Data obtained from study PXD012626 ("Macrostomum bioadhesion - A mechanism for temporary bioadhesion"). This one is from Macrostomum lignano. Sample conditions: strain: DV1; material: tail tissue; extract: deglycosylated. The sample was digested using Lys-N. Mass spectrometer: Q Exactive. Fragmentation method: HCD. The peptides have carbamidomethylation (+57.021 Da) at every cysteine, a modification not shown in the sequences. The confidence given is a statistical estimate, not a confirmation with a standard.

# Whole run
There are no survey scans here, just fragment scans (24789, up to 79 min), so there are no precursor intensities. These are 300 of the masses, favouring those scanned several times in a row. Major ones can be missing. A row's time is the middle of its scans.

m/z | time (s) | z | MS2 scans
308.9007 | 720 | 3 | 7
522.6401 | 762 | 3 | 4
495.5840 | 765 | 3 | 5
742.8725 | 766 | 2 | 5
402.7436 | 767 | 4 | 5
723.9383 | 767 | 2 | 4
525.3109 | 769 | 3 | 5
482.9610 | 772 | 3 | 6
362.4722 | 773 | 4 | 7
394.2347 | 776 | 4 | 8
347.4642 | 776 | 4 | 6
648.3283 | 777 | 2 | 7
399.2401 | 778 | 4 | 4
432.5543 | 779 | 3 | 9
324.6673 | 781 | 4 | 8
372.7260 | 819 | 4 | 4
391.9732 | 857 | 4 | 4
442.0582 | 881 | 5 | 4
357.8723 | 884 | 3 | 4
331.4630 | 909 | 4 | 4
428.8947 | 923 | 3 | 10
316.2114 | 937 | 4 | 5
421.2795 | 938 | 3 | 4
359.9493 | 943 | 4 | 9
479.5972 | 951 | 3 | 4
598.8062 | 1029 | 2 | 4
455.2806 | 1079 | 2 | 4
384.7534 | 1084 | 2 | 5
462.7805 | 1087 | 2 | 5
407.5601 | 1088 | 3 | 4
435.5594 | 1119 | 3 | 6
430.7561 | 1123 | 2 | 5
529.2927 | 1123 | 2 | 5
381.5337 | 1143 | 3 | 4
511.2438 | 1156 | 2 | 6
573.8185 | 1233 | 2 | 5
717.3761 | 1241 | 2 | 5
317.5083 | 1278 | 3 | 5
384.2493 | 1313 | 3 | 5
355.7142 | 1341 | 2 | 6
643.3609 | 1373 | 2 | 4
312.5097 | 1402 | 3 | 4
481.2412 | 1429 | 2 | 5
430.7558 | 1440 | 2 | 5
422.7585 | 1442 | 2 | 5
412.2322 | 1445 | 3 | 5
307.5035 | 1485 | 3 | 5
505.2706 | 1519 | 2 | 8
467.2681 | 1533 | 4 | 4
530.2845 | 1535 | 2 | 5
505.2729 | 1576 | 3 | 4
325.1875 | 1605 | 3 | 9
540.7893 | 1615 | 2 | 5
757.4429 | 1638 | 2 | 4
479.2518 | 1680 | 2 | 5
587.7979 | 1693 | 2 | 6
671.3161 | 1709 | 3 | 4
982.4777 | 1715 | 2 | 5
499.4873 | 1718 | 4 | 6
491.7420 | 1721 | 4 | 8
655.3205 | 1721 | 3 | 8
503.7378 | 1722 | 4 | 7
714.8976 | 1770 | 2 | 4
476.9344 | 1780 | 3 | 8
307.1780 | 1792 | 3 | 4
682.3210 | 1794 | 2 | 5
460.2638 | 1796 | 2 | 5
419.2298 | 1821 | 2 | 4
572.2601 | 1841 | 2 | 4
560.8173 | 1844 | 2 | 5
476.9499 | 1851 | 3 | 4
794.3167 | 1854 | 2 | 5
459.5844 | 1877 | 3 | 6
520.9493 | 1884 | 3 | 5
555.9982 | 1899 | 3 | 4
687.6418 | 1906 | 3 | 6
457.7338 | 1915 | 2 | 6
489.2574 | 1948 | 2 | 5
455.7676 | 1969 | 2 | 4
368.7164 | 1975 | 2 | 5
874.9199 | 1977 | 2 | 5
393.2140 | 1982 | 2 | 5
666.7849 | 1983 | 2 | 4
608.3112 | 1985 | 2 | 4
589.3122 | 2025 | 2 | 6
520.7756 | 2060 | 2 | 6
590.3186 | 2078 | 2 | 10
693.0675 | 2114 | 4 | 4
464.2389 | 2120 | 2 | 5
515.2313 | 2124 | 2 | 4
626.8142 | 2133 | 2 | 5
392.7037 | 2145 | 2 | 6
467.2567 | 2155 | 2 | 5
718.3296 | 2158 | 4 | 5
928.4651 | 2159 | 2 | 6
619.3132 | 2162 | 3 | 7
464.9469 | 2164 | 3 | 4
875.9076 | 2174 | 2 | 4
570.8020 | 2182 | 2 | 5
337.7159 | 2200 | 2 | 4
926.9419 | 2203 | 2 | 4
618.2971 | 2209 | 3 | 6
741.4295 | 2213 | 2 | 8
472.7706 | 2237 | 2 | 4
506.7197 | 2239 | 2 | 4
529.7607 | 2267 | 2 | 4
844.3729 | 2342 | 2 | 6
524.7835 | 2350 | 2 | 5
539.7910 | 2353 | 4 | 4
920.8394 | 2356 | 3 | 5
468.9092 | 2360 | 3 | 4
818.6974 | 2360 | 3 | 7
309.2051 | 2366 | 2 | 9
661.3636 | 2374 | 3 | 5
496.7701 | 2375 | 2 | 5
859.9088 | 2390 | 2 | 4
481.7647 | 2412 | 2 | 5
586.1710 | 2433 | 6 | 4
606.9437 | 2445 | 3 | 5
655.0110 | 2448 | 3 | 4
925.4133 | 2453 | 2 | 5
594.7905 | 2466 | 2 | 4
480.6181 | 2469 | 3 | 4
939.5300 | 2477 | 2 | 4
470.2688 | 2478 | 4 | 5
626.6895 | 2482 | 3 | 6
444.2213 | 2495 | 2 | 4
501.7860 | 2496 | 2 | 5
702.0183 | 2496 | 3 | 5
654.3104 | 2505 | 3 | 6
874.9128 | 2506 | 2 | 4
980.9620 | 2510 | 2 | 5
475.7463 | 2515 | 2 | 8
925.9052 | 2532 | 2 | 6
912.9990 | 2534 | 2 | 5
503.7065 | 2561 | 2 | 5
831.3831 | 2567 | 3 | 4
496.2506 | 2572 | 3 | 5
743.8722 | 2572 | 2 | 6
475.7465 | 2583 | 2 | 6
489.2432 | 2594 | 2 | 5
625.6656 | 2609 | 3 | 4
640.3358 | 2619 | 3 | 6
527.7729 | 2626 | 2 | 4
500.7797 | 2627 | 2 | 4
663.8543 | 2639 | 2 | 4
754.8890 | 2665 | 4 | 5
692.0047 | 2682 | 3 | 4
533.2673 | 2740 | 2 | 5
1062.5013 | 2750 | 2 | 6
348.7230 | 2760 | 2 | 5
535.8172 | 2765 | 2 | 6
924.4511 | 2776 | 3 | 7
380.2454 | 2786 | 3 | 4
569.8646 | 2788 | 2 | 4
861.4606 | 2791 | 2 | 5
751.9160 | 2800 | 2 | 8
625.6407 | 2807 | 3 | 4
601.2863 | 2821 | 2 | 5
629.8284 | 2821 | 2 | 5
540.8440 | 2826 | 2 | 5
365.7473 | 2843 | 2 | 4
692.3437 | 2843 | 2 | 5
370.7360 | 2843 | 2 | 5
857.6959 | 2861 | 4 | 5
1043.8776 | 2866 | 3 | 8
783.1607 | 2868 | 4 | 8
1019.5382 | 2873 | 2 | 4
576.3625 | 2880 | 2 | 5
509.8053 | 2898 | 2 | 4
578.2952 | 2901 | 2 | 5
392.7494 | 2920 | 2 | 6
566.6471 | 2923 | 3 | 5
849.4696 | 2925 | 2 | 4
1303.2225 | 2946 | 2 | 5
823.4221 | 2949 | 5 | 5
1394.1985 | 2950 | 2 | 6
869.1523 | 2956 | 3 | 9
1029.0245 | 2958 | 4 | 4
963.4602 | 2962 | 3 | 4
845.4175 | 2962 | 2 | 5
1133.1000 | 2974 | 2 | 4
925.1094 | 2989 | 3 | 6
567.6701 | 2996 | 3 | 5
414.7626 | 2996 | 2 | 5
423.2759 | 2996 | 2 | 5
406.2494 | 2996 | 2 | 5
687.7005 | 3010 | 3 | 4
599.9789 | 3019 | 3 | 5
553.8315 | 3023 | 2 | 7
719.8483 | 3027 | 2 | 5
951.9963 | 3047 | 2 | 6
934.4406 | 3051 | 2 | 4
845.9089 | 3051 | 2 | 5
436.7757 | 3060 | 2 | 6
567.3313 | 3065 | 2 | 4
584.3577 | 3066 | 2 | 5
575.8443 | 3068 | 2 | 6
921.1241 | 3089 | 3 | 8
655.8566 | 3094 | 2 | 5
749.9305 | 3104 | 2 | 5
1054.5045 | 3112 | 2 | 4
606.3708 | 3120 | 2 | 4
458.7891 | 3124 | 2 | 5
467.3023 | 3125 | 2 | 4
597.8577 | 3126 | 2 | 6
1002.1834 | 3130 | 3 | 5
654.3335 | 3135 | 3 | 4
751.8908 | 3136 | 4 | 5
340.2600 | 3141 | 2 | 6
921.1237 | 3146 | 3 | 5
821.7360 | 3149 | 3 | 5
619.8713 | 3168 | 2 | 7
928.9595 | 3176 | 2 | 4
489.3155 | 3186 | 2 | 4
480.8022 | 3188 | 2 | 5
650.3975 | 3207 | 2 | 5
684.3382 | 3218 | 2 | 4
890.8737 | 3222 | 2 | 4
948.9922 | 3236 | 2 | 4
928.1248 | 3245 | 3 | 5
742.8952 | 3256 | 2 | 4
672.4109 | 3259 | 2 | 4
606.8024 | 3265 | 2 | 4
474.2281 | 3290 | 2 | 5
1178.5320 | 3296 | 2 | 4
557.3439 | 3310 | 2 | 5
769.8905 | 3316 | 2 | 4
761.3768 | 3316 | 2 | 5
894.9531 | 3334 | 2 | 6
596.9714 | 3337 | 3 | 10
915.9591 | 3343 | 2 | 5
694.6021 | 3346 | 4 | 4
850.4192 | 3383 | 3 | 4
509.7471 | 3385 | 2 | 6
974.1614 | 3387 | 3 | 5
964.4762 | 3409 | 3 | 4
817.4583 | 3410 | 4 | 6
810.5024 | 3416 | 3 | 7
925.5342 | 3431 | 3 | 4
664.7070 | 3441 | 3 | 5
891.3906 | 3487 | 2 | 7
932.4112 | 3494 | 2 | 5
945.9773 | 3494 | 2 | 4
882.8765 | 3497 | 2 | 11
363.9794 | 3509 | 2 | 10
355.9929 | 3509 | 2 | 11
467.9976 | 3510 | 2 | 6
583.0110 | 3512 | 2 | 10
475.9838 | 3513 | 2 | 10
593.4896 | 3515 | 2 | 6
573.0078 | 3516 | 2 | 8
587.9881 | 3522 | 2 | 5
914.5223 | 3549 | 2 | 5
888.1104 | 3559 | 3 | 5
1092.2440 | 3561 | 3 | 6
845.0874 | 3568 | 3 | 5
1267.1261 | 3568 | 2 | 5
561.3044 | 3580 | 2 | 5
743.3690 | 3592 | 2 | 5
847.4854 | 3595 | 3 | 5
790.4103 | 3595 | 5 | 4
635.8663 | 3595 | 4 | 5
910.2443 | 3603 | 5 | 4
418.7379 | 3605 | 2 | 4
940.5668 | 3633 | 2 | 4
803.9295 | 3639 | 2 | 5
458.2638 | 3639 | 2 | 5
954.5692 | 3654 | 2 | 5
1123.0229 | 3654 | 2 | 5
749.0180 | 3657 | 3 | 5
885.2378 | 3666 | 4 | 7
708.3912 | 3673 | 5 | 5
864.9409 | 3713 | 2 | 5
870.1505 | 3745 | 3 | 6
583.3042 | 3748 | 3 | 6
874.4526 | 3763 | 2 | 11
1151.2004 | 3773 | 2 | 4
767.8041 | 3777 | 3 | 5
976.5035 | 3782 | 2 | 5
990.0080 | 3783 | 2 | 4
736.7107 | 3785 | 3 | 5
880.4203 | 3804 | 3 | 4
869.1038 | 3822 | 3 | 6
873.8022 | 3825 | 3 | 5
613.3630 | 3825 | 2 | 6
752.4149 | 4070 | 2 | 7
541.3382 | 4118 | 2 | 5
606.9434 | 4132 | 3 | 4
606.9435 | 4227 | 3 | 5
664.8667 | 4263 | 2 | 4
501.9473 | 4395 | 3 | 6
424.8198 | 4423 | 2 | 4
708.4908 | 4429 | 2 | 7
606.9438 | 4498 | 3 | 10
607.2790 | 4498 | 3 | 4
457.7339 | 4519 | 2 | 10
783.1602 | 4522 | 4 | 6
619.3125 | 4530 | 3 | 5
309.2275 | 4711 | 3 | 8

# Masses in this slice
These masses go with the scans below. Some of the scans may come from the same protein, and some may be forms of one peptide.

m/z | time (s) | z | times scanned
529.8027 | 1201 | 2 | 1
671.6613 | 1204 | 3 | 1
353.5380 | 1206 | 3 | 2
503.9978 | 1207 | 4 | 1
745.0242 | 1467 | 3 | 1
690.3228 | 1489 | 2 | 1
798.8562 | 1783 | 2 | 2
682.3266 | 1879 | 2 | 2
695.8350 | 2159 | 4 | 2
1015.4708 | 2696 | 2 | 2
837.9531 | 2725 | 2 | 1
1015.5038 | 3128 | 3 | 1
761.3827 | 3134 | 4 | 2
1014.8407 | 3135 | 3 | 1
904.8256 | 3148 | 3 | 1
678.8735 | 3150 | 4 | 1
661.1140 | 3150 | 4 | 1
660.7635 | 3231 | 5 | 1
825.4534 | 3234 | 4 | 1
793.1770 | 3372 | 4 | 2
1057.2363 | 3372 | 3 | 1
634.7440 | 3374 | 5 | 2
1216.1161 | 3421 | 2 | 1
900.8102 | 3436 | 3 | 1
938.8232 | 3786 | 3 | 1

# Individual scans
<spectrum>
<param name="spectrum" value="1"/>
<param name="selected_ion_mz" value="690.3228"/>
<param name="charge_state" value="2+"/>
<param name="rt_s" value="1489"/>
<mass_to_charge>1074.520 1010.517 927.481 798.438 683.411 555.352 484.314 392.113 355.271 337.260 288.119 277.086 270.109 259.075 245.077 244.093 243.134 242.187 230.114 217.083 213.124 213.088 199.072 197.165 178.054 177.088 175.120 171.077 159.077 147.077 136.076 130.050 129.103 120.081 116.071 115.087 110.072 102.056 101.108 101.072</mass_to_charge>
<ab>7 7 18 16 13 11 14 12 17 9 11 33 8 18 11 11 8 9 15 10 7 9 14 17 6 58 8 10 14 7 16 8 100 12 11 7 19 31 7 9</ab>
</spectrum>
What each peak is:
177.088 → y2
242.187 → b2
355.271 → b3
484.314 → b4
555.352 → b5
683.411 → b6
798.438 → b7
927.481 → b8
1074.520 → b9
159.077 → y2-H2O
288.119 → y3-H2O
337.260 → b3-H2O
1010.517 → b9-CH4SO
101.108 → a1
392.113 → internal DEM[Oxidation]
101.072 → immonium Q
102.056 → immonium E
Best match: KLLEAQDEM[Oxidation]ESA, very strong, 99%

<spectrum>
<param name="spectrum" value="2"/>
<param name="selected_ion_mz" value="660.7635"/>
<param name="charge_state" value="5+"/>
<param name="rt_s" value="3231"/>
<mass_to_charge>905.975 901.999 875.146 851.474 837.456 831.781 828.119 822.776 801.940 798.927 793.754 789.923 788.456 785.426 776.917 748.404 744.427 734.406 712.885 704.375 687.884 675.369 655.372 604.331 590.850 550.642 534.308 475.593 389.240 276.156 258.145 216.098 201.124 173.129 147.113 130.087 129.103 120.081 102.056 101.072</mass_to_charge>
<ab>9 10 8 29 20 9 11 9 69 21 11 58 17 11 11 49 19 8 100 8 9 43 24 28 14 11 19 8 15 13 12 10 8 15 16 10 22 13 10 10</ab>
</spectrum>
What each peak is:
147.113 → y1
276.156 → y2
389.240 → y3
604.331 → y5
675.369 → y6
788.456 → y7
687.884 → y12++
744.427 → y13++
801.940 → y14++
851.474 → y15++
901.999 → y16++
534.308 → b9++
590.850 → b10++
655.372 → b11++
712.885 → b12++
475.593 → b12+++
748.404 → b13++
798.927 → b14++
905.975 → b16++
837.456 → b22+++
875.146 → b23+++
129.103 → y1-H2O
130.087 → y1-NH3
258.145 → y2-H2O
704.375 → b12-NH3++
789.923 → b14-H2O++
173.129 → internal TV-CO
201.124 → internal TV
216.098 → internal SQ
101.072 → immonium Q
102.056 → immonium E
Best match: KARNRLQAELEDATVDLERSTLLASQLEK at M+2, very strong, 99%

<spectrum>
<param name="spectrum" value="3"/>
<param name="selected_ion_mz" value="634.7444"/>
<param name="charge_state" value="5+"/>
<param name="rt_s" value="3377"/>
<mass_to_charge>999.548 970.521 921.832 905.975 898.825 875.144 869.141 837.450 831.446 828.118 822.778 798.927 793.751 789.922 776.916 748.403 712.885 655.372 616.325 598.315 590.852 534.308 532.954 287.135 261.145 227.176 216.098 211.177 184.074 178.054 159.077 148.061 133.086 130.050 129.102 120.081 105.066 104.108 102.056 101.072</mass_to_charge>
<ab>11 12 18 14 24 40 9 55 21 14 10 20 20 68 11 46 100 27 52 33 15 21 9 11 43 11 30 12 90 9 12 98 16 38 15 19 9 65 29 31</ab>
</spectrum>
What each peak is:
148.061 → y1
261.145 → y2
534.308 → b9++
590.852 → b10++
655.372 → b11++
712.885 → b12++
748.403 → b13++
798.927 → b14++
532.954 → b14+++
905.975 → b16++
837.450 → b22+++
875.144 → b23+++
898.825 → b24+++
970.521 → b26+++
130.050 → y1-H2O
789.922 → b14-H2O++
159.077 → internal AS
216.098 → internal SQ
227.176 → internal LL
287.135 → internal ASQ
101.072 → immonium Q
102.056 → immonium E
Best match: KARNRLQAELEDATVDLERSTLLASQLE, strong, 90%

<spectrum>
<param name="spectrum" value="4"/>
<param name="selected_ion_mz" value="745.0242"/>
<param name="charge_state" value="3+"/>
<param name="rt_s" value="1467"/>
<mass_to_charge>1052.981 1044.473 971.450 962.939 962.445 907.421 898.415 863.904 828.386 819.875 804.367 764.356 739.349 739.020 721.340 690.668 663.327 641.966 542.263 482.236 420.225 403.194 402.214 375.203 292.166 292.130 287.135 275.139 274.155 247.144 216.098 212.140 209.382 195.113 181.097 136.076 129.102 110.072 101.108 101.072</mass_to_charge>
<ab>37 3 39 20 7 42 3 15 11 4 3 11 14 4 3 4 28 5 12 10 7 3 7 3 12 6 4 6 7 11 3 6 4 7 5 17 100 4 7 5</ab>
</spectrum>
What each peak is:
482.236 → y4
542.263 → y9++
663.327 → y11++
764.356 → y13++
828.386 → y14++
863.904 → y15++
907.421 → y16++
971.450 → y17++
1052.981 → y18++
292.166 → b2
420.225 → b3
819.875 → y14-NH3++
898.415 → y16-H2O++
962.445 → y17-H2O++
962.939 → y17-NH3++
1044.473 → y18-NH3++
274.155 → b2-H2O
275.139 → b2-NH3
402.214 → b3-H2O
403.194 → b3-NH3
101.108 → a1
739.020 → precursor-H2O+++
739.349 → precursor-NH3+++
216.098 → internal QS
287.135 → internal QSA
292.130 → internal YQ
101.072 → immonium Q
136.076 → immonium Y
Best match: KYQSAQSDLESTQRESRGY, very strong, 99%

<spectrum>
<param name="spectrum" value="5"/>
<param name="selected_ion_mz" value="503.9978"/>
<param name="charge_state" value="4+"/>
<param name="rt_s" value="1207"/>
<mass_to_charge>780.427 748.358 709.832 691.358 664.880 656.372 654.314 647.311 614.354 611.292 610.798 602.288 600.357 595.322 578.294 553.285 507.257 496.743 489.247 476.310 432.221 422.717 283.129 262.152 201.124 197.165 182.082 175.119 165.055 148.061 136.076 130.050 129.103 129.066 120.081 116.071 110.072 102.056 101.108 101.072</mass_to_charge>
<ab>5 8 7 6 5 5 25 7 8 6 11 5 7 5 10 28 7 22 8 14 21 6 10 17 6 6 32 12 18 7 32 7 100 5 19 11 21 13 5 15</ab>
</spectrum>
Against scan 4, the neutral mass is about 220.09 Da lighter. Moved by the same mass, divided by the ion's charge: that scan's y4 to 262.152 (y2 here), y9++ to 432.221 (y7++ here), y11++ to 553.285 (y9++ here), y13++ to 654.314 (y11++ here).
What each peak is:
175.119 → y1
262.152 → y2
432.221 → y7++
496.743 → y8++
553.285 → y9++
610.798 → y10++
654.314 → y11++
507.257 → b4
578.294 → b5
602.288 → y10-NH3++
709.832 → y12-NH3++
489.247 → b4-H2O
101.108 → a1
101.072 → immonium Q
102.056 → immonium E
136.076 → immonium Y
Best match: KYQSAQSDLESTQRESR, very strong, 99%

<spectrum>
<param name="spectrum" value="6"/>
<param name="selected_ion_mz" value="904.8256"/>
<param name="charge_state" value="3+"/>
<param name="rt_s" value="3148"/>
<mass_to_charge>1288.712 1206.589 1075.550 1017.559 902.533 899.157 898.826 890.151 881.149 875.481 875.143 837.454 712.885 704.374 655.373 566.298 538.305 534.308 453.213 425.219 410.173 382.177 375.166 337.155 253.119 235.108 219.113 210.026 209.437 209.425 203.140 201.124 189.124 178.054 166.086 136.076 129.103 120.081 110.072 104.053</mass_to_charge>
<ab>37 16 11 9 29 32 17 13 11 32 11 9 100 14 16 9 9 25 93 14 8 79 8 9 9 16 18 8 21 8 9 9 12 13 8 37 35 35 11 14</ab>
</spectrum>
Against scan 3, this peptide measures about 457.23 Da lighter. Recurring here: scan 3's b9++, b11++ and b12++.
What each peak is:
203.140 → y2
902.533 → y8
1017.559 → y9
1288.712 → y12
534.308 → b9++
655.373 → b11++
712.885 → b12++
704.374 → b12-NH3++
898.826 → precursor-H2O+++
899.157 → precursor-NH3+++
Best match: KARNRLQAELEDATVDLERSTLLA, strong, 90%

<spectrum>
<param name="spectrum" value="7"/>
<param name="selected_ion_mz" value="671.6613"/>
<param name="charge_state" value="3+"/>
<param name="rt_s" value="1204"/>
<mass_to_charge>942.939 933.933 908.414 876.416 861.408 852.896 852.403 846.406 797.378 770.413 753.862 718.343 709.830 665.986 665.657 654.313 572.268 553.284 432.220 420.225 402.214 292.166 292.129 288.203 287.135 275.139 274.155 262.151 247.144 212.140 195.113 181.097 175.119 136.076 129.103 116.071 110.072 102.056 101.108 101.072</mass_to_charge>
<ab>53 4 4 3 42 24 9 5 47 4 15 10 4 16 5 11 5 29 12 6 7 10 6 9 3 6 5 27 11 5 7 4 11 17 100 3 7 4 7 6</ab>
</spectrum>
Same neutral mass as scan 5, at another charge and at about the same time. Recurring here: that scan's y1, y2, y7++, y9++ and y11++.
What each peak is:
175.119 → y1
262.151 → y2
432.220 → y7++
553.284 → y9++
654.313 → y11++
718.343 → y12++
753.862 → y13++
797.378 → y14++
861.408 → y15++
942.939 → y16++
292.166 → b2
420.225 → b3
908.414 → b8
876.416 → b15++
846.406 → y7-NH3
709.830 → y12-NH3++
852.403 → y15-H2O++
852.896 → y15-NH3++
933.933 → y16-H2O++
275.139 → b2-NH3
402.214 → b3-H2O
101.108 → a1
665.657 → precursor-H2O+++
665.986 → precursor-NH3+++
287.135 → internal QSA
292.129 → internal YQ
101.072 → immonium Q
102.056 → immonium E
136.076 → immonium Y
Best match: KYQSAQSDLESTQRESR, very strong, 99%

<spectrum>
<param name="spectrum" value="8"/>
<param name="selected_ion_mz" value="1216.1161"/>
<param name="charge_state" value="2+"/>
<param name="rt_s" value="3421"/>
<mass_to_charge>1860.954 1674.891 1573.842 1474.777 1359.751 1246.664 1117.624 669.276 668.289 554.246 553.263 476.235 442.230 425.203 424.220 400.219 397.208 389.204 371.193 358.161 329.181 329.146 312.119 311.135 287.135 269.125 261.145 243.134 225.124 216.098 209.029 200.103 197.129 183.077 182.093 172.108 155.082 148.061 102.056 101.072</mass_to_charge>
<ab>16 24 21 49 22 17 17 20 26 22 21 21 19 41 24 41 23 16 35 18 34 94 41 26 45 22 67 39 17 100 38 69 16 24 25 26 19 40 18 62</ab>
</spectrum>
What each peak is:
148.061 → y1
261.145 → y2
389.204 → y3
476.235 → y4
1117.624 → y10
1246.664 → y11
1359.751 → y12
1474.777 → y13
1573.842 → y14
1674.891 → y15
1860.954 → y17
200.103 → b2
329.146 → b3
442.230 → b4
243.134 → y2-H2O
371.193 → y3-H2O
182.093 → b2-H2O
183.077 → b2-NH3
311.135 → b3-H2O
312.119 → b3-NH3
424.220 → b4-H2O
425.203 → b4-NH3
553.263 → b5-H2O
554.246 → b5-NH3
668.289 → b6-H2O
669.276 → b6-NH3
101.072 → a1
172.108 → a2
216.098 → internal SQ
269.125 → internal ASQ-H2O
287.135 → internal ASQ
329.181 → internal SQL
358.161 → internal LED
400.219 → internal LASQ
102.056 → immonium E
Best match: QAELEDATVDLERSTLLASQLE, very strong, 99%

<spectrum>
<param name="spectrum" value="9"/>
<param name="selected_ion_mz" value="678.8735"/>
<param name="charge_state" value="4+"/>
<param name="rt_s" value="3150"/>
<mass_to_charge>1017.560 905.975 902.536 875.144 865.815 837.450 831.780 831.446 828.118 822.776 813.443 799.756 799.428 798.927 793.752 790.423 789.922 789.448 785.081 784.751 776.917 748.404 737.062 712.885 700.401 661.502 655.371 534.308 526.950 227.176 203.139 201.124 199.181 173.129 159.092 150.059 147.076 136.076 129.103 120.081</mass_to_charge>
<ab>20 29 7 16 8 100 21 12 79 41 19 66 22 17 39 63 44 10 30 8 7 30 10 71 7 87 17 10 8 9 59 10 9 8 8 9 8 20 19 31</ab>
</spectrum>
The same neutral mass as scan 6, at another charge and at about the same time. The peaks in common include that scan's b9++, b11++, b12++, y2, y8 and y9.
What each peak is:
203.139 → y2
789.448 → y7
902.536 → y8
1017.560 → y9
534.308 → b9++
655.371 → b11++
712.885 → b12++
748.404 → b13++
798.927 → b14++
905.975 → b16++
737.062 → b19+++
799.756 → b21+++
837.450 → b22+++
875.144 → b23+++
789.922 → b14-H2O++
173.129 → internal TV-CO
199.181 → internal LL-CO
201.124 → internal TV
227.176 → internal LL
790.423 → b14-H2O++ isotope
799.428 → b14++ isotope
Best match: KARNRLQAELEDATVDLERSTLLA, very strong, 99%

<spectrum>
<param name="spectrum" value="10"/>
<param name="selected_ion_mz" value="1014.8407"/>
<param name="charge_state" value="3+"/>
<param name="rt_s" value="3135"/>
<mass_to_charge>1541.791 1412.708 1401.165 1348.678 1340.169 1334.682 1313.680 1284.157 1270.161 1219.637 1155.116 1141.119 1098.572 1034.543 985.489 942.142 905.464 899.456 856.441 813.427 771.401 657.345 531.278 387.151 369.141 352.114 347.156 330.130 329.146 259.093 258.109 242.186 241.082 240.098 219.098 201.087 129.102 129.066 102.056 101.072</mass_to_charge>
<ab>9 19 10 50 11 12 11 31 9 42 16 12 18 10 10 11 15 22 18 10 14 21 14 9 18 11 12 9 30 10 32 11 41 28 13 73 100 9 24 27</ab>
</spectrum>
What each peak is:
219.098 → y2
347.156 → y3
1401.165 → y24++
242.186 → b2
531.278 → b5
1313.680 → b12
657.345 → b12++
1541.791 → b14
771.401 → b14++
1034.543 → b18++
1098.572 → b19++
1155.116 → b20++
1219.637 → b21++
1284.157 → b22++
1348.678 → b23++
1412.708 → b24++
201.087 → y2-H2O
329.146 → y3-H2O
330.130 → y3-NH3
1340.169 → b23-NH3++
240.098 → internal EQ-H2O
241.082 → internal EE-H2O
258.109 → internal EQ
259.093 → internal EE
369.141 → internal EEQ-H2O
387.151 → internal EEQ
101.072 → immonium Q
102.056 → immonium E
Best match: KLSSDVRNLNADLDQIREQLEEEQEA, strong, 90%

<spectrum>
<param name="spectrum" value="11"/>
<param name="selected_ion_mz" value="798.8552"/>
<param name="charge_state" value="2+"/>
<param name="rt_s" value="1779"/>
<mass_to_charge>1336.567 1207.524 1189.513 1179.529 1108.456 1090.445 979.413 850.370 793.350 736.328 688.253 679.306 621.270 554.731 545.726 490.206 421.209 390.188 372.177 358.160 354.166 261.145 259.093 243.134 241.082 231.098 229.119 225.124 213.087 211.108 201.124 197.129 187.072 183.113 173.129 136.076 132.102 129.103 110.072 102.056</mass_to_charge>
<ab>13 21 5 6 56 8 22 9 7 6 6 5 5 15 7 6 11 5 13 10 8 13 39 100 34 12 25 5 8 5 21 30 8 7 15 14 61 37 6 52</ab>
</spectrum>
What each peak is:
132.102 → y1
261.145 → y2
390.188 → y3
421.209 → b3
679.306 → b7
736.328 → b8
793.350 → b9
850.370 → b10
979.413 → b11
490.206 → b11++
1108.456 → b12
554.731 → b12++
1207.524 → b13
1336.567 → b14
243.134 → y2-H2O
372.177 → y3-H2O
1090.445 → b12-H2O
545.726 → b12-H2O++
1189.513 → b13-H2O
1179.529 → a13
187.072 → internal GE
201.124 → internal EV-CO
211.108 → internal EV-H2O
229.119 → internal EV
231.098 → internal EE-CO
241.082 → internal EE-H2O
259.093 → internal EE
358.160 → internal EEV
102.056 → immonium E
136.076 → immonium Y
Best match: KYESGGGGGGEEVEEL, very strong, 99%

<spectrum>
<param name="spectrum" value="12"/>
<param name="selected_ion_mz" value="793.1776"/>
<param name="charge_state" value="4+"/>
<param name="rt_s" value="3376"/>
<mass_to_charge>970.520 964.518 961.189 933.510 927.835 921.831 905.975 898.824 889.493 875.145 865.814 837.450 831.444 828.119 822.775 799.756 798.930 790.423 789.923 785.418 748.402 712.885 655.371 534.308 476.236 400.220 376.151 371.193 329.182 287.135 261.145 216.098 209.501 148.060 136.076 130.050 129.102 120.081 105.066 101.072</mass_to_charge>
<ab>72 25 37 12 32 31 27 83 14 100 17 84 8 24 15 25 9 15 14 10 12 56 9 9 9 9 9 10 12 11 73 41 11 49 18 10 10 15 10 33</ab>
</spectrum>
The same neutral mass as scan 3, in a different charge state and at about the same time. Shared peaks include that scan's b14++, b16++, b22+++, b23+++, b24+++, b26+++, y1 and y2.
What each peak is:
148.060 → y1
261.145 → y2
476.236 → y4
534.308 → b9++
655.371 → b11++
712.885 → b12++
748.402 → b13++
798.930 → b14++
905.975 → b16++
799.756 → b21+++
837.450 → b22+++
875.145 → b23+++
898.824 → b24+++
927.835 → b25+++
970.520 → b26+++
130.050 → y1-H2O
371.193 → y3-H2O
789.923 → b14-H2O++
216.098 → internal SQ
287.135 → internal ASQ
329.182 → internal SQL
400.220 → internal LASQ
101.072 → immonium Q
790.423 → b14-H2O++ isotope
Best match: KARNRLQAELEDATVDLERSTLLASQLE, strong, 90%

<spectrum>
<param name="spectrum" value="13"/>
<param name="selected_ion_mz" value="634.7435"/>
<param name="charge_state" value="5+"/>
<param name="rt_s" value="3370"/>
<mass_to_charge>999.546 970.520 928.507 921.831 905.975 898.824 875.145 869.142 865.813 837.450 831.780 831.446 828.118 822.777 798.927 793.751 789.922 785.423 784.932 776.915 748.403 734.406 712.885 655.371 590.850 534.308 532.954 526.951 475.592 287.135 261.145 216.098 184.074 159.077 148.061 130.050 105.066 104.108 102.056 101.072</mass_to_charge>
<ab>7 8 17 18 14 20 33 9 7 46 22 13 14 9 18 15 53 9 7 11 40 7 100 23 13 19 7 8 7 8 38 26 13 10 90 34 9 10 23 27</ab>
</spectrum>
The same neutral mass as scan 12, at another charge and at about the same time. The peaks in common include that scan's b14++, b16++, b22+++, b23+++, b24+++, b26+++, y1 and y2.
What each peak is:
148.061 → y1
261.145 → y2
534.308 → b9++
590.850 → b10++
655.371 → b11++
712.885 → b12++
475.592 → b12+++
748.403 → b13++
798.927 → b14++
532.954 → b14+++
905.975 → b16++
837.450 → b22+++
875.145 → b23+++
898.824 → b24+++
970.520 → b26+++
130.050 → y1-H2O
789.922 → b14-H2O++
159.077 → internal AS
216.098 → internal SQ
287.135 → internal ASQ
101.072 → immonium Q
102.056 → immonium E
Best match: KARNRLQAELEDATVDLERSTLLASQLE, strong, 90%

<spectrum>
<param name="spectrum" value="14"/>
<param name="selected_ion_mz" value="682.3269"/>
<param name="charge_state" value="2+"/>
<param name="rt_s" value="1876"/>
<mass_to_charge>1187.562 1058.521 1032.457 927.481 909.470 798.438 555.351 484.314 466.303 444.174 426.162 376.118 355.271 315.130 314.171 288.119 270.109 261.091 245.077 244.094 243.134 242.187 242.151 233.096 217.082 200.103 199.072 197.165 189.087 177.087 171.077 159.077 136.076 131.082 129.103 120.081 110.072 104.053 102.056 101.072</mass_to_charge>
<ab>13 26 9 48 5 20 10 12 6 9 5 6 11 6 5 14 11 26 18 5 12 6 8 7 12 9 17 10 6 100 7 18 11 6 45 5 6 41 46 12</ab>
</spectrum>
Compared with scan 1, the neutral mass is about 15.99 Da lighter. Shared peaks include scan 1's b2, b3, b4, b5, b7, b8 and y2. Moved by the same mass: scan 1's b9 to 1058.521.
What each peak is:
177.087 → y2
242.187 → b2
355.271 → b3
484.314 → b4
555.351 → b5
798.438 → b7
927.481 → b8
1058.521 → b9
1187.562 → b10
159.077 → y2-H2O
288.119 → y3-H2O
466.303 → b4-H2O
909.470 → b8-H2O
189.087 → internal ES-CO
199.072 → internal ES-H2O
200.103 → internal AQ
217.082 → internal ES
233.096 → internal EM-CO
243.134 → internal LE
244.094 → internal QD
245.077 → internal DE
261.091 → internal EM
314.171 → internal LEA
315.130 → internal AQD
376.118 → internal DEM
444.174 → internal EAQD
101.072 → immonium Q
102.056 → immonium E
104.053 → immonium M
Best match: KLLEAQDEMESA, very strong, 99%

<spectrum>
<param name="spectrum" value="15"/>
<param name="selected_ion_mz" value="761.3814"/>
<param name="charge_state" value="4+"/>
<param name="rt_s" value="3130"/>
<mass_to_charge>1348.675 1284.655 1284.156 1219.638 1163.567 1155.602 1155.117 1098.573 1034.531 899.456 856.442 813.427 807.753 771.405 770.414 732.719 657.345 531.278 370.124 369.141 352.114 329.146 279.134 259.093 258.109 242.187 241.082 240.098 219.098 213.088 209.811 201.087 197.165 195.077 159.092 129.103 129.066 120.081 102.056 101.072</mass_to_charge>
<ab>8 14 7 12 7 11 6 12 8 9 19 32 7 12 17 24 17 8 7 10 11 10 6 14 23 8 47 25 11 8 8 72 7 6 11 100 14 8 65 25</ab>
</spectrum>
The same neutral mass as scan 10, in a different charge state and at about the same time. The peaks in common include that scan's b12++, b14++, b19++, b20++, b21++, b22++, b23++ and y2.
What each peak is:
219.098 → y2
242.187 → b2
531.278 → b5
657.345 → b12++
771.405 → b14++
1098.573 → b19++
732.719 → b19+++
1155.117 → b20++
770.414 → b20+++
1219.638 → b21++
813.427 → b21+++
1284.156 → b22++
856.442 → b22+++
1348.675 → b23++
899.456 → b23+++
201.087 → y2-H2O
329.146 → y3-H2O
240.098 → internal EQ-H2O
241.082 → internal EE-H2O
258.109 → internal EQ
259.093 → internal EE
101.072 → immonium Q
102.056 → immonium E
1284.655 → b22++ isotope
Best match: KLSSDVRNLNADLDQIREQLEEEQEA, strong, 90%

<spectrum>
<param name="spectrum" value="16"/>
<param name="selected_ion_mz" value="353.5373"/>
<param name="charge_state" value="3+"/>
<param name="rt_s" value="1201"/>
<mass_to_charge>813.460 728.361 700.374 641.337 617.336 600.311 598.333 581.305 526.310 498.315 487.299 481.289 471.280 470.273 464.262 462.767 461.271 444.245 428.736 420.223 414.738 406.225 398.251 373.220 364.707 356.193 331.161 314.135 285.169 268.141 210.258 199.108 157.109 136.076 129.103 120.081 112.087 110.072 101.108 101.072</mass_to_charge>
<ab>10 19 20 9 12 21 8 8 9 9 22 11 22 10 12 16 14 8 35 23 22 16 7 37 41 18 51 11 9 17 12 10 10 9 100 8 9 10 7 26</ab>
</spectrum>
What each peak is:
487.299 → y4
331.161 → b3
444.245 → b4
364.707 → b6++
428.736 → b7++
470.273 → y4-NH3
598.333 → y5-NH3
199.108 → b2-NH3
314.135 → b3-NH3
356.193 → b6-NH3++
420.223 → b7-NH3++
101.108 → a1
398.251 → internal LQR
526.310 → internal LQRQ
101.072 → immonium Q
112.087 → immonium R-NH3
Best match: KSDLQRQLA, very strong, 99%

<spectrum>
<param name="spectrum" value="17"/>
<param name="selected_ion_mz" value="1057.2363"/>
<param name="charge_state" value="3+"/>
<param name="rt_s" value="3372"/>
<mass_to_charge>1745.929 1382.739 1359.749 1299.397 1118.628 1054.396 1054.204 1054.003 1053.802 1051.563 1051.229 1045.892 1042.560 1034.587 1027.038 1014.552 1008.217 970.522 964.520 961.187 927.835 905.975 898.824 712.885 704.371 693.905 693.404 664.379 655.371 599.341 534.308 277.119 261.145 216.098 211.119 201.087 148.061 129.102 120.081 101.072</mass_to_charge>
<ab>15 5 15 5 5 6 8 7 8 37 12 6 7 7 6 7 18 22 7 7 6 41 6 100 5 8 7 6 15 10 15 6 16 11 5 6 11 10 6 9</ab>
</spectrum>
The same neutral mass as scan 3, in a different charge state and at about the same time. The peaks in common include that scan's b9++, b11++, b12++, b16++, y1 and y2.
What each peak is:
148.061 → y1
261.145 → y2
1359.749 → y12
1745.929 → y16
534.308 → b9++
655.371 → b11++
712.885 → b12++
905.975 → b16++
1027.038 → b18++
704.371 → b12-NH3++
1382.739 → b25-NH3++
1051.229 → precursor-H2O+++
1051.563 → precursor-NH3+++
201.087 → internal AE
216.098 → internal SQ
101.072 → immonium Q
Best match: KARNRLQAELEDATVDLERSTLLASQLE, strong, 90%

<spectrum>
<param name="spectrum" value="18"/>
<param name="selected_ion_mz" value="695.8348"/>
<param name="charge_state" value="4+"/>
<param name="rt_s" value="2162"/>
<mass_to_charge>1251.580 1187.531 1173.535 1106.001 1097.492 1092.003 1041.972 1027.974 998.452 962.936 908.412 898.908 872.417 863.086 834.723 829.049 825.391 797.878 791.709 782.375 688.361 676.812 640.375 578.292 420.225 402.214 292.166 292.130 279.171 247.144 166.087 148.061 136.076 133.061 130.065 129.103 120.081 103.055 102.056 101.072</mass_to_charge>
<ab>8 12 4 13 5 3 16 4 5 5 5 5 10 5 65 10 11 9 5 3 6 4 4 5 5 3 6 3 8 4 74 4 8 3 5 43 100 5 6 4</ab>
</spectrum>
Relative to scan 7, this peptide measures about 767.35 Da heavier. Shared peaks include that scan's b2, b3 and b8.
What each peak is:
166.087 → y1
279.171 → y2
292.166 → b2
420.225 → b3
578.292 → b5
908.412 → b8
791.709 → b21+++
1251.580 → b22++
834.723 → b22+++
872.417 → b23+++
402.214 → b3-H2O
292.130 → internal YQ
101.072 → immonium Q
102.056 → immonium E
120.081 → immonium F
136.076 → immonium Y
Best match: KYQSAQSDLESTQRESRGYSAEIF, strong, 90%

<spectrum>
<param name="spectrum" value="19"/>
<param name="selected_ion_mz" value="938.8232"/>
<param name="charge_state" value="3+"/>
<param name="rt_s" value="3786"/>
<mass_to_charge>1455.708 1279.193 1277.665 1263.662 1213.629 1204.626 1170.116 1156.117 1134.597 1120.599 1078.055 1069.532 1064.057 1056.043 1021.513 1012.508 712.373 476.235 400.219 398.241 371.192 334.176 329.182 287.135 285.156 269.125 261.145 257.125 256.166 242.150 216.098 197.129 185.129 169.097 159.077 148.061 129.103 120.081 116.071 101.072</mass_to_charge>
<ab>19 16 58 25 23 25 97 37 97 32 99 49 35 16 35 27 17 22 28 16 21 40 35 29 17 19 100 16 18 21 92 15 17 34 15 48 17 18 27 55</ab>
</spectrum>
Compared with scan 12, this peptide measures about 355.23 Da lighter. Shared peaks include that scan's y1, y2 and y4.
What each peak is:
148.061 → y1
261.145 → y2
476.235 → y4
712.373 → b6
1069.532 → b9
1455.708 → b13
1021.513 → b18++
1078.055 → b19++
1134.597 → b20++
1170.116 → b21++
1213.629 → b22++
1277.665 → b23++
371.192 → y3-H2O
1263.662 → y23-H2O++
1012.508 → b18-H2O++
1204.626 → b22-H2O++
159.077 → internal AS
185.129 → internal LA
216.098 → internal SQ
242.150 → internal LQ
269.125 → internal ASQ-H2O
287.135 → internal ASQ
329.182 → internal SQL
400.219 → internal LASQ
101.072 → immonium Q
Best match: NRLQAELEDATVDLERSTLLASQLE, strong, 90%

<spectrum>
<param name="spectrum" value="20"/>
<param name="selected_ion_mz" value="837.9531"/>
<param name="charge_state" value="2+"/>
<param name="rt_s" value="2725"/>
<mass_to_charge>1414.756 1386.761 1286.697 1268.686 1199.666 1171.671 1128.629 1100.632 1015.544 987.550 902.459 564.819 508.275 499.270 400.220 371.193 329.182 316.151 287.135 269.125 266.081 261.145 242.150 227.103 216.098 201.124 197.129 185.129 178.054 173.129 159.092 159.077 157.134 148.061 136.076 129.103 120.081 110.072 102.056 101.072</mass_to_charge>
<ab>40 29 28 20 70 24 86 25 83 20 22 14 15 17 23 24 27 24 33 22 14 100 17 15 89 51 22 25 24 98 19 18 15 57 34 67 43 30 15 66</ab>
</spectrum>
Compared with scan 19, this peptide measures about 1139.56 Da lighter. Shared peaks include that scan's y1 and y2. Moved by the same mass, divided by the ion's charge: that scan's b13 to 316.151 (b3 here), b19++ to 508.275 (b9++ here), b20++ to 564.819 (b10++ here).
What each peak is:
148.061 → y1
261.145 → y2
201.124 → b2
316.151 → b3
902.459 → b8
1015.544 → b9
508.275 → b9++
1128.629 → b10
564.819 → b10++
1199.666 → b11
1286.697 → b12
1414.756 → b13
371.193 → y3-H2O
499.270 → b9-H2O++
1268.686 → b12-H2O
173.129 → a2
987.550 → a9
1100.632 → a10
1171.671 → a11
1386.761 → a13
157.134 → internal LA-CO
159.077 → internal AS
185.129 → internal LA
216.098 → internal SQ
242.150 → internal QL
269.125 → internal ASQ-H2O
287.135 → internal ASQ
329.182 → internal SQL
400.220 → internal LASQ
101.072 → immonium Q
102.056 → immonium E
Best match: TVDLERSTLLASQLE, very strong, 99%

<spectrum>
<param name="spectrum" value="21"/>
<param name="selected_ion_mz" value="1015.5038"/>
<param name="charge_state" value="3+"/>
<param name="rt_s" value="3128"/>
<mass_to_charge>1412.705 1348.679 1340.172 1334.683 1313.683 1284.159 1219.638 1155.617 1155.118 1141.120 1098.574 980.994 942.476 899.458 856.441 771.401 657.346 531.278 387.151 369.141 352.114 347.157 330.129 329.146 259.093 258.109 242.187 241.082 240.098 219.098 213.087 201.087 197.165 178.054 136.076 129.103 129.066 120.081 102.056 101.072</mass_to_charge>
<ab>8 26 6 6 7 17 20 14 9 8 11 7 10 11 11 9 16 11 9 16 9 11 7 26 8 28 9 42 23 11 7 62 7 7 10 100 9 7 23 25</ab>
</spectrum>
What each peak is:
219.098 → y2
347.157 → y3
242.187 → b2
531.278 → b5
1313.683 → b12
657.346 → b12++
771.401 → b14++
1098.574 → b19++
1155.118 → b20++
1219.638 → b21++
1284.159 → b22++
1348.679 → b23++
1412.705 → b24++
201.087 → y2-H2O
329.146 → y3-H2O
330.129 → y3-NH3
1340.172 → b23-NH3++
369.141 → internal EEQ-H2O
387.151 → internal EEQ
101.072 → immonium Q
102.056 → immonium E
1155.617 → b20++ isotope
Best match: KLSSDVRNLNADLDQIREQLEEEQEA at M+2, strong, 90%

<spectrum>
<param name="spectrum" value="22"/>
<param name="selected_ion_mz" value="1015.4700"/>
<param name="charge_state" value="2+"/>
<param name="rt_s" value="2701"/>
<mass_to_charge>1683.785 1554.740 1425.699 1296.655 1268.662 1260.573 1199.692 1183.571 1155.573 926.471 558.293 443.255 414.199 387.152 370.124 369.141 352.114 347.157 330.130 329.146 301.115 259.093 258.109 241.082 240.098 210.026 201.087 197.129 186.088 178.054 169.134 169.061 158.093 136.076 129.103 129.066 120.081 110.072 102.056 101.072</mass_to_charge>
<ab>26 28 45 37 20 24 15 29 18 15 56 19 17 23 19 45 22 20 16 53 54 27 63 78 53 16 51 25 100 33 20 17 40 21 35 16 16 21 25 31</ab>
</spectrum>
What each peak is:
347.157 → y3
1260.573 → y10
186.088 → b2
301.115 → b3
414.199 → b4
926.471 → b8
1183.571 → b10
1296.655 → b11
1425.699 → b12
1554.740 → b13
1683.785 → b14
201.087 → y2-H2O
329.146 → y3-H2O
330.130 → y3-NH3
169.061 → b2-NH3
158.093 → a2
1155.573 → a10
1268.662 → a11
240.098 → internal EQ-H2O
241.082 → internal EE-H2O
258.109 → internal EQ
259.093 → internal EE
369.141 → internal EEQ-H2O
387.152 → internal EEQ
101.072 → immonium Q
102.056 → immonium E
Best match: NADLDQLREQLEEEQEA, weak, 50%; or NADLDQIREQLEEEQEA, weak, 50%

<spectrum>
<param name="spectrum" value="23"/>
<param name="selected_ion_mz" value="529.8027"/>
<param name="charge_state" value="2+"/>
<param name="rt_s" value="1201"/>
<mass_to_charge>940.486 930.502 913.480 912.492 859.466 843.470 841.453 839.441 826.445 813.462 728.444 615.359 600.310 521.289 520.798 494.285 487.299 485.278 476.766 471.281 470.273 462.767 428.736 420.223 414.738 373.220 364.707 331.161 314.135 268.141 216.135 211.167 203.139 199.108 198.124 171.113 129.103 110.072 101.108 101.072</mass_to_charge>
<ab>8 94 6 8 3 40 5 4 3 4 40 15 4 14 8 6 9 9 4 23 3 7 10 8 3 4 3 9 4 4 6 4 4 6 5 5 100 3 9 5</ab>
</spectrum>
The same neutral mass as scan 16, at another charge and at about the same time. Shared peaks include that scan's b3, b6++, b7++ and y4.
What each peak is:
203.139 → y2
487.299 → y4
615.359 → y5
728.444 → y6
843.470 → y7
930.502 → y8
216.135 → b2
331.161 → b3
364.707 → b6++
428.736 → b7++
485.278 → b8++
470.273 → y4-NH3
826.445 → y7-NH3
912.492 → y8-H2O
913.480 → y8-NH3
198.124 → b2-H2O
199.108 → b2-NH3
314.135 → b3-NH3
839.441 → b7-NH3
420.223 → b7-NH3++
476.766 → b8-NH3++
101.108 → a1
520.798 → precursor-H2O++
521.289 → precursor-NH3++
101.072 → immonium Q
Best match: KSDLQRQLA, very strong, 99%

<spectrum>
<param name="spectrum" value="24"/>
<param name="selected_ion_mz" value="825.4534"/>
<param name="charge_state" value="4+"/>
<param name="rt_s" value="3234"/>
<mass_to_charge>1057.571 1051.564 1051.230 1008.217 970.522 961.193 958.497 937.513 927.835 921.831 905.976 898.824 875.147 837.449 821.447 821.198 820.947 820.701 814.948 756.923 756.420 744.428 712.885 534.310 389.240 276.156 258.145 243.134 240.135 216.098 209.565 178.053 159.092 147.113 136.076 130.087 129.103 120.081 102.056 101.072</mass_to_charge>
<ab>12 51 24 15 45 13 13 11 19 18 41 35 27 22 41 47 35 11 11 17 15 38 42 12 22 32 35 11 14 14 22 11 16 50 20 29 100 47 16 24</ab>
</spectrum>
What each peak is:
147.113 → y1
276.156 → y2
389.240 → y3
744.428 → y13++
937.513 → y17++
534.310 → b9++
712.885 → b12++
905.976 → b16++
837.449 → b22+++
875.147 → b23+++
898.824 → b24+++
927.835 → b25+++
970.522 → b26+++
1008.217 → b27+++
1051.230 → b28+++
129.103 → y1-H2O
130.087 → y1-NH3
258.145 → y2-H2O
820.701 → precursor-H2O++++
820.947 → precursor-NH3++++
216.098 → internal SQ
243.134 → internal EL
101.072 → immonium Q
102.056 → immonium E
821.198 → precursor-NH3++++ isotope
821.447 → precursor-NH3++++ 2nd isotope
1051.564 → b28+++ isotope
Best match: KARNRLQAELEDATVDLERSTLLASQLEK at M+1, strong, 90%

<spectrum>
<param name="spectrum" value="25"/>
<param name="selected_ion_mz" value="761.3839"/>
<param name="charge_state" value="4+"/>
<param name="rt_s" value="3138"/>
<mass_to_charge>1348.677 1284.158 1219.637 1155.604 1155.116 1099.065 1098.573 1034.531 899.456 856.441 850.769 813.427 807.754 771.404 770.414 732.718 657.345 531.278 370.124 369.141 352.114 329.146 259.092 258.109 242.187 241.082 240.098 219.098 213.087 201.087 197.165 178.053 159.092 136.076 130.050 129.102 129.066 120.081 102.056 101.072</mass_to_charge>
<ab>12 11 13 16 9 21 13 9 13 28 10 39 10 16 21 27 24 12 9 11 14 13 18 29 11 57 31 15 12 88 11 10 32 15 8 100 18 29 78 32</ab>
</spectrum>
Same neutral mass as scan 10, at another charge and at about the same time. Recurring here: scan 10's b12++, b14++, b19++, b20++, b21++, b22++, b23++ and y2.
What each peak is:
219.098 → y2
242.187 → b2
531.278 → b5
657.345 → b12++
771.404 → b14++
1098.573 → b19++
732.718 → b19+++
1155.116 → b20++
770.414 → b20+++
1219.637 → b21++
813.427 → b21+++
1284.158 → b22++
856.441 → b22+++
1348.677 → b23++
899.456 → b23+++
201.087 → y2-H2O
329.146 → y3-H2O
101.072 → immonium Q
102.056 → immonium E
1099.065 → b19++ isotope
Best match: KLSSDVRNLNADLDQIREQLEEEQEA, strong, 90%

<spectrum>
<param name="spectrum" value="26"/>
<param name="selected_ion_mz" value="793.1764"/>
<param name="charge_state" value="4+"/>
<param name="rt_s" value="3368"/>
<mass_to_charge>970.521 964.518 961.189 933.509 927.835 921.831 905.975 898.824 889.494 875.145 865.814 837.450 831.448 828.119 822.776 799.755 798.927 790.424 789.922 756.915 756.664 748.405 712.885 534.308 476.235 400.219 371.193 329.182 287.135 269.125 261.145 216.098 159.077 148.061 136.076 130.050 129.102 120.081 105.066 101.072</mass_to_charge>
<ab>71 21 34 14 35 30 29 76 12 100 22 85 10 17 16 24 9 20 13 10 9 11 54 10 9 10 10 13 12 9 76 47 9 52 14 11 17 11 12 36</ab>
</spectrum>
Same neutral mass as scan 13, in a different charge state and at about the same time. The peaks in common include that scan's b14++, b16++, b22+++, b23+++, b24+++, b26+++, y1 and y2.
What each peak is:
148.061 → y1
261.145 → y2
476.235 → y4
534.308 → b9++
712.885 → b12++
748.405 → b13++
798.927 → b14++
905.975 → b16++
799.755 → b21+++
837.450 → b22+++
875.145 → b23+++
898.824 → b24+++
927.835 → b25+++
970.521 → b26+++
130.050 → y1-H2O
371.193 → y3-H2O
789.922 → b14-H2O++
159.077 → internal AS
216.098 → internal SQ
269.125 → internal ASQ-H2O
287.135 → internal ASQ
329.182 → internal SQL
400.219 → internal LASQ
101.072 → immonium Q
790.424 → b14-H2O++ isotope
Best match: KARNRLQAELEDATVDLERSTLLASQLE, strong, 90%

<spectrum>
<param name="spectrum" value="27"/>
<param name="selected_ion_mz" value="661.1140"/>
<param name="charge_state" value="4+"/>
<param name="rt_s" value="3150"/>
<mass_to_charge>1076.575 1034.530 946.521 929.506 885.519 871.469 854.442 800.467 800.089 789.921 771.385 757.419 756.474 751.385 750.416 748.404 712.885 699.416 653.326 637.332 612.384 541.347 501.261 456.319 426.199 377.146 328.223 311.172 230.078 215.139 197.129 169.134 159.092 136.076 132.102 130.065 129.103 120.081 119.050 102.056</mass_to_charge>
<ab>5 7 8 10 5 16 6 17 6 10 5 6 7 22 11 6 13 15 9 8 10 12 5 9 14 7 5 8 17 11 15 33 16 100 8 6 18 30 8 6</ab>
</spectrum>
Relative to scan 9, the neutral mass is about 71.04 Da lighter. The peaks in common include that scan's b12++ and b13++. Moved by the same mass: scan 9's y2 to 132.102 (y1 here), y9 to 946.521 (y8 here).
What each peak is:
132.102 → y1
946.521 → y8
712.885 → b12++
748.404 → b13++
328.223 → y3-H2O
929.506 → y8-NH3
789.921 → b14-H2O++
102.056 → immonium E
Best match: KARNRLQAELEDATVDLERSTLL, weak, 60%

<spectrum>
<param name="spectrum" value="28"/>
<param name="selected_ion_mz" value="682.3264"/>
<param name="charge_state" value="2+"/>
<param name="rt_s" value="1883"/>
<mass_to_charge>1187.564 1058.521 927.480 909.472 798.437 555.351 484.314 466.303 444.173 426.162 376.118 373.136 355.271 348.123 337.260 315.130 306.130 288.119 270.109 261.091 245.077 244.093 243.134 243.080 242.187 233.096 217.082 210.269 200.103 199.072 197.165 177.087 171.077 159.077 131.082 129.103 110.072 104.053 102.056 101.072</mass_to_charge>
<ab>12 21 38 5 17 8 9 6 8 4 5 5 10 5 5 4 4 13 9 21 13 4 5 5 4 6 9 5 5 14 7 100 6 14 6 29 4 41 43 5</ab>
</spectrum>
Same precursor as scan 14 and at about the same time. Recurring here: that scan's b3, b4, b5, b7, b8, b9, b10 and y2.
What each peak is:
177.087 → y2
306.130 → y3
242.187 → b2
355.271 → b3
484.314 → b4
555.351 → b5
798.437 → b7
927.480 → b8
1058.521 → b9
1187.564 → b10
159.077 → y2-H2O
288.119 → y3-H2O
337.260 → b3-H2O
466.303 → b4-H2O
909.472 → b8-H2O
199.072 → internal ES-H2O
200.103 → internal AQ
217.082 → internal ES
233.096 → internal EM-CO
243.080 → internal EM-H2O
243.134 → internal LE
244.093 → internal QD
245.077 → internal DE
261.091 → internal EM
315.130 → internal AQD
348.123 → internal MES
373.136 → internal QDE
376.118 → internal DEM
444.173 → internal EAQD
101.072 → immonium Q
102.056 → immonium E
104.053 → immonium M
Best match: KLLEAQDEMESA, very strong, 99%

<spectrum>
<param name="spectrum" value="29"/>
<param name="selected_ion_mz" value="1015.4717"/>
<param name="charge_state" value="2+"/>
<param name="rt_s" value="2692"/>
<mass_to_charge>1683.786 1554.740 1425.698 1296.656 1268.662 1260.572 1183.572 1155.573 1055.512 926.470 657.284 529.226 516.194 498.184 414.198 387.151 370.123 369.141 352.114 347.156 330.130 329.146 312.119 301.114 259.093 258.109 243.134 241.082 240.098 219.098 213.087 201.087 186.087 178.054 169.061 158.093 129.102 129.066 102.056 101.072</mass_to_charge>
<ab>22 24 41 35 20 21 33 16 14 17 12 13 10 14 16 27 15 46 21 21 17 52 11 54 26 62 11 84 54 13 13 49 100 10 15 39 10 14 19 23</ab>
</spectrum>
What each peak is:
219.098 → y2
347.156 → y3
1260.572 → y10
186.087 → b2
301.114 → b3
414.198 → b4
529.226 → b5
657.284 → b6
926.470 → b8
1055.512 → b9
1183.572 → b10
1296.656 → b11
1425.698 → b12
1554.740 → b13
1683.786 → b14
201.087 → y2-H2O
329.146 → y3-H2O
330.130 → y3-NH3
169.061 → b2-NH3
158.093 → a2
1155.573 → a10
1268.662 → a11
240.098 → internal EQ-H2O
241.082 → internal EE-H2O
243.134 → internal LE
258.109 → internal EQ
259.093 → internal EE
369.141 → internal EEQ-H2O
387.151 → internal EEQ
516.194 → internal EEEQ
101.072 → immonium Q
102.056 → immonium E
Best match: NADLDQLREQLEEEQEA, weak, 50%; or NADLDQIREQLEEEQEA, weak, 50%

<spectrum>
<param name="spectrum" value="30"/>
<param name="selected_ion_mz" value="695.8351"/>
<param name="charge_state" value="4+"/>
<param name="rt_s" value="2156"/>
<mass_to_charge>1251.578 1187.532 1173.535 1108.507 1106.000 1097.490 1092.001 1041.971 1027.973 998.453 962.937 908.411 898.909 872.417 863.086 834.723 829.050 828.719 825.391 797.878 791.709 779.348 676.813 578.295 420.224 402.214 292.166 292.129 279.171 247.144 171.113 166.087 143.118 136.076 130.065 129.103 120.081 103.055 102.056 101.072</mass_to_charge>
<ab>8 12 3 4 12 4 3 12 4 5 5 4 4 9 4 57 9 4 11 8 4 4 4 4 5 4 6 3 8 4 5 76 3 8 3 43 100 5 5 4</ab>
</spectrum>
The same precursor as scan 18 and at about the same time. Shared peaks include that scan's b5, b8, b21+++, b22++, b22+++, b23+++, y1 and y2.
What each peak is:
166.087 → y1
279.171 → y2
292.166 → b2
420.224 → b3
578.295 → b5
908.411 → b8
791.709 → b21+++
1251.578 → b22++
834.723 → b22+++
872.417 → b23+++
402.214 → b3-H2O
292.129 → internal YQ
101.072 → immonium Q
102.056 → immonium E
120.081 → immonium F
136.076 → immonium Y
Best match: KYQSAQSDLESTQRESRGYSAEIF, strong, 90%

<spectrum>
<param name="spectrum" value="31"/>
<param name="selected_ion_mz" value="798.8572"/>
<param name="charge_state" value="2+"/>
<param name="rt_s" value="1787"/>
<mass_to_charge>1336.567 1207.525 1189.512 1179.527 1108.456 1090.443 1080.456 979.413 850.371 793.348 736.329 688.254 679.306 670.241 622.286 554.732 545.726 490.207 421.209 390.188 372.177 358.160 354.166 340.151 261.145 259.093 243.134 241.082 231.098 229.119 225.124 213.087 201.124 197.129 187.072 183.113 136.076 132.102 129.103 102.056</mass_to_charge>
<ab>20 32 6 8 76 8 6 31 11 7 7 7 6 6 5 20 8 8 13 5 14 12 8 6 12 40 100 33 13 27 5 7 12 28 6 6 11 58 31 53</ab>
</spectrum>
Same precursor as scan 11 and at about the same time. Recurring here: that scan's b11++, b12, b12++, b13, b14, y1, y2 and y3.
What each peak is:
132.102 → y1
261.145 → y2
390.188 → y3
421.209 → b3
622.286 → b6
679.306 → b7
736.329 → b8
793.348 → b9
850.371 → b10
979.413 → b11
490.207 → b11++
1108.456 → b12
554.732 → b12++
1207.525 → b13
1336.567 → b14
243.134 → y2-H2O
372.177 → y3-H2O
1090.443 → b12-H2O
545.726 → b12-H2O++
1189.512 → b13-H2O
1080.456 → a12
1179.527 → a13
187.072 → internal GE
201.124 → internal EV-CO
229.119 → internal EV
231.098 → internal EE-CO
241.082 → internal EE-H2O
259.093 → internal EE
340.151 → internal EEV-H2O
358.160 → internal EEV
102.056 → immonium E
136.076 → immonium Y
Best match: KYESGGGGGGEEVEEL, very strong, 99%

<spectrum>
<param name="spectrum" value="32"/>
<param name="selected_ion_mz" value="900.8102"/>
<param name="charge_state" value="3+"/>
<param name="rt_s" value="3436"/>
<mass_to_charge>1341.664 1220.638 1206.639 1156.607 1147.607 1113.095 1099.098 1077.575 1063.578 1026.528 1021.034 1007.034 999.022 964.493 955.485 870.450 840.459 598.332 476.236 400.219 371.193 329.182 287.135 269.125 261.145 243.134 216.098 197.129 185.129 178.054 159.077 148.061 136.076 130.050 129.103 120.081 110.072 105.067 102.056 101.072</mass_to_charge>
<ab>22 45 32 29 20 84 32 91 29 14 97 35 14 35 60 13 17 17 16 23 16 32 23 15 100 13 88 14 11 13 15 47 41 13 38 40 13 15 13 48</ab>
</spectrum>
Compared with scan 19, this peptide measures about 114.04 Da lighter. Shared peaks include that scan's y1, y2 and y4. Moved by the same mass, divided by the ion's charge: scan 19's b6 to 598.332 (b5 here), b9 to 955.485 (b8 here), b13 to 1341.664 (b12 here), b18++ to 964.493 (b17++ here), b19++ to 1021.034 (b18++ here).
What each peak is:
148.061 → y1
261.145 → y2
476.236 → y4
598.332 → b5
840.459 → b7
955.485 → b8
1026.528 → b9
1341.664 → b12
870.450 → b15++
964.493 → b17++
1021.034 → b18++
1077.575 → b19++
1113.095 → b20++
1156.607 → b21++
1220.638 → b22++
130.050 → y1-H2O
243.134 → y2-H2O
371.193 → y3-H2O
1147.607 → b21-H2O++
159.077 → internal AS
185.129 → internal LA
216.098 → internal SQ
269.125 → internal ASQ-H2O
287.135 → internal ASQ
329.182 → internal SQL
400.219 → internal LASQ
101.072 → immonium Q
102.056 → immonium E
Best match: RLQAELEDATVDLERSTLLASQLE, very strong, 99%

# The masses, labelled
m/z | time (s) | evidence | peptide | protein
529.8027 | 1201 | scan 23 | KSDLQRQLA | Myosin heavy chain (A0A267EE99)
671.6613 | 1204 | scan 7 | KYQSAQSDLESTQRESR | Myosin heavy chain (A0A267EE99)
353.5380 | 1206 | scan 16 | KSDLQRQLA | Myosin heavy chain (A0A267EE99)
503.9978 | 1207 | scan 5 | KYQSAQSDLESTQRESR | Myosin heavy chain (A0A267EE99)
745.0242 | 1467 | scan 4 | KYQSAQSDLESTQRESRGY | Myosin heavy chain (A0A267EE99)
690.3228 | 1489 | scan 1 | KLLEAQDEM[Oxidation]ESA | Myosin heavy chain (A0A267EE99)
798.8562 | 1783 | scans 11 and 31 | KYESGGGGGGEEVEEL | Myosin heavy chain (A0A267EE99)
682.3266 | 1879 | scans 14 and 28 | KLLEAQDEMESA | Myosin heavy chain (A0A267EE99)
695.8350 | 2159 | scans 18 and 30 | KYQSAQSDLESTQRESRGYSAEIF | Myosin heavy chain (A0A267EE99)
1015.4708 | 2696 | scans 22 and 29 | NADLDQLREQLEEEQEA (I or L uncertain) | Myosin heavy chain (A0A267EE99)
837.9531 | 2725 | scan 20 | TVDLERSTLLASQLE | Myosin heavy chain (A0A267EE99)
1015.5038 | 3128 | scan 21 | KLSSDVRNLNADLDQIREQLEEEQEA at M+2 | Myosin heavy chain (A0A267EE99)
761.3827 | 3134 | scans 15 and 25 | KLSSDVRNLNADLDQIREQLEEEQEA | Myosin heavy chain (A0A267EE99)
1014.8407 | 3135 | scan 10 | KLSSDVRNLNADLDQIREQLEEEQEA | Myosin heavy chain (A0A267EE99)
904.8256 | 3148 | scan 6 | KARNRLQAELEDATVDLERSTLLA | Myosin heavy chain (A0A267EE99)
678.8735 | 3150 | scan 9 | KARNRLQAELEDATVDLERSTLLA | Myosin heavy chain (A0A267EE99)
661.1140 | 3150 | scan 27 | KARNRLQAELEDATVDLERSTLL (uncertain) | Myosin heavy chain (A0A267EE99), if the peptide is right
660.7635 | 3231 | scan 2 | KARNRLQAELEDATVDLERSTLLASQLEK at M+2 | Myosin heavy chain (A0A267EE99)
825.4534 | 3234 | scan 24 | KARNRLQAELEDATVDLERSTLLASQLEK at M+1 | Myosin heavy chain (A0A267EE99)
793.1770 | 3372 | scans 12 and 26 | KARNRLQAELEDATVDLERSTLLASQLE | Myosin heavy chain (A0A267EE99)
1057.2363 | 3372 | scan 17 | KARNRLQAELEDATVDLERSTLLASQLE | Myosin heavy chain (A0A267EE99)
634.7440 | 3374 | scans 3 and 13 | KARNRLQAELEDATVDLERSTLLASQLE | Myosin heavy chain (A0A267EE99)
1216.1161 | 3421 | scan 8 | QAELEDATVDLERSTLLASQLE | Myosin heavy chain (A0A267EE99)
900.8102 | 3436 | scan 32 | RLQAELEDATVDLERSTLLASQLE | Myosin heavy chain (A0A267EE99)
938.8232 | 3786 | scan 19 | NRLQAELEDATVDLERSTLLASQLE | Myosin heavy chain (A0A267EE99)

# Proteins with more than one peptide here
- Scans 1, 2, 3, 4, 5, 6, 7, 8, 9, 10, 11, 12, 13, 14, 15, 16, 17, 18, 19, 20, 21, 22, 23, 24, 25, 26, 28, 29, 30, 31 and 32: 15 peptides of Myosin heavy chain (BOX15_Mlig030327g1, A0A267EE99). These scans cover residues 1325-1359, 1371-1386, 1393-1404, 1413-1441 and 1456-1479 of its 1943 residues. Scan 27 may belong here too.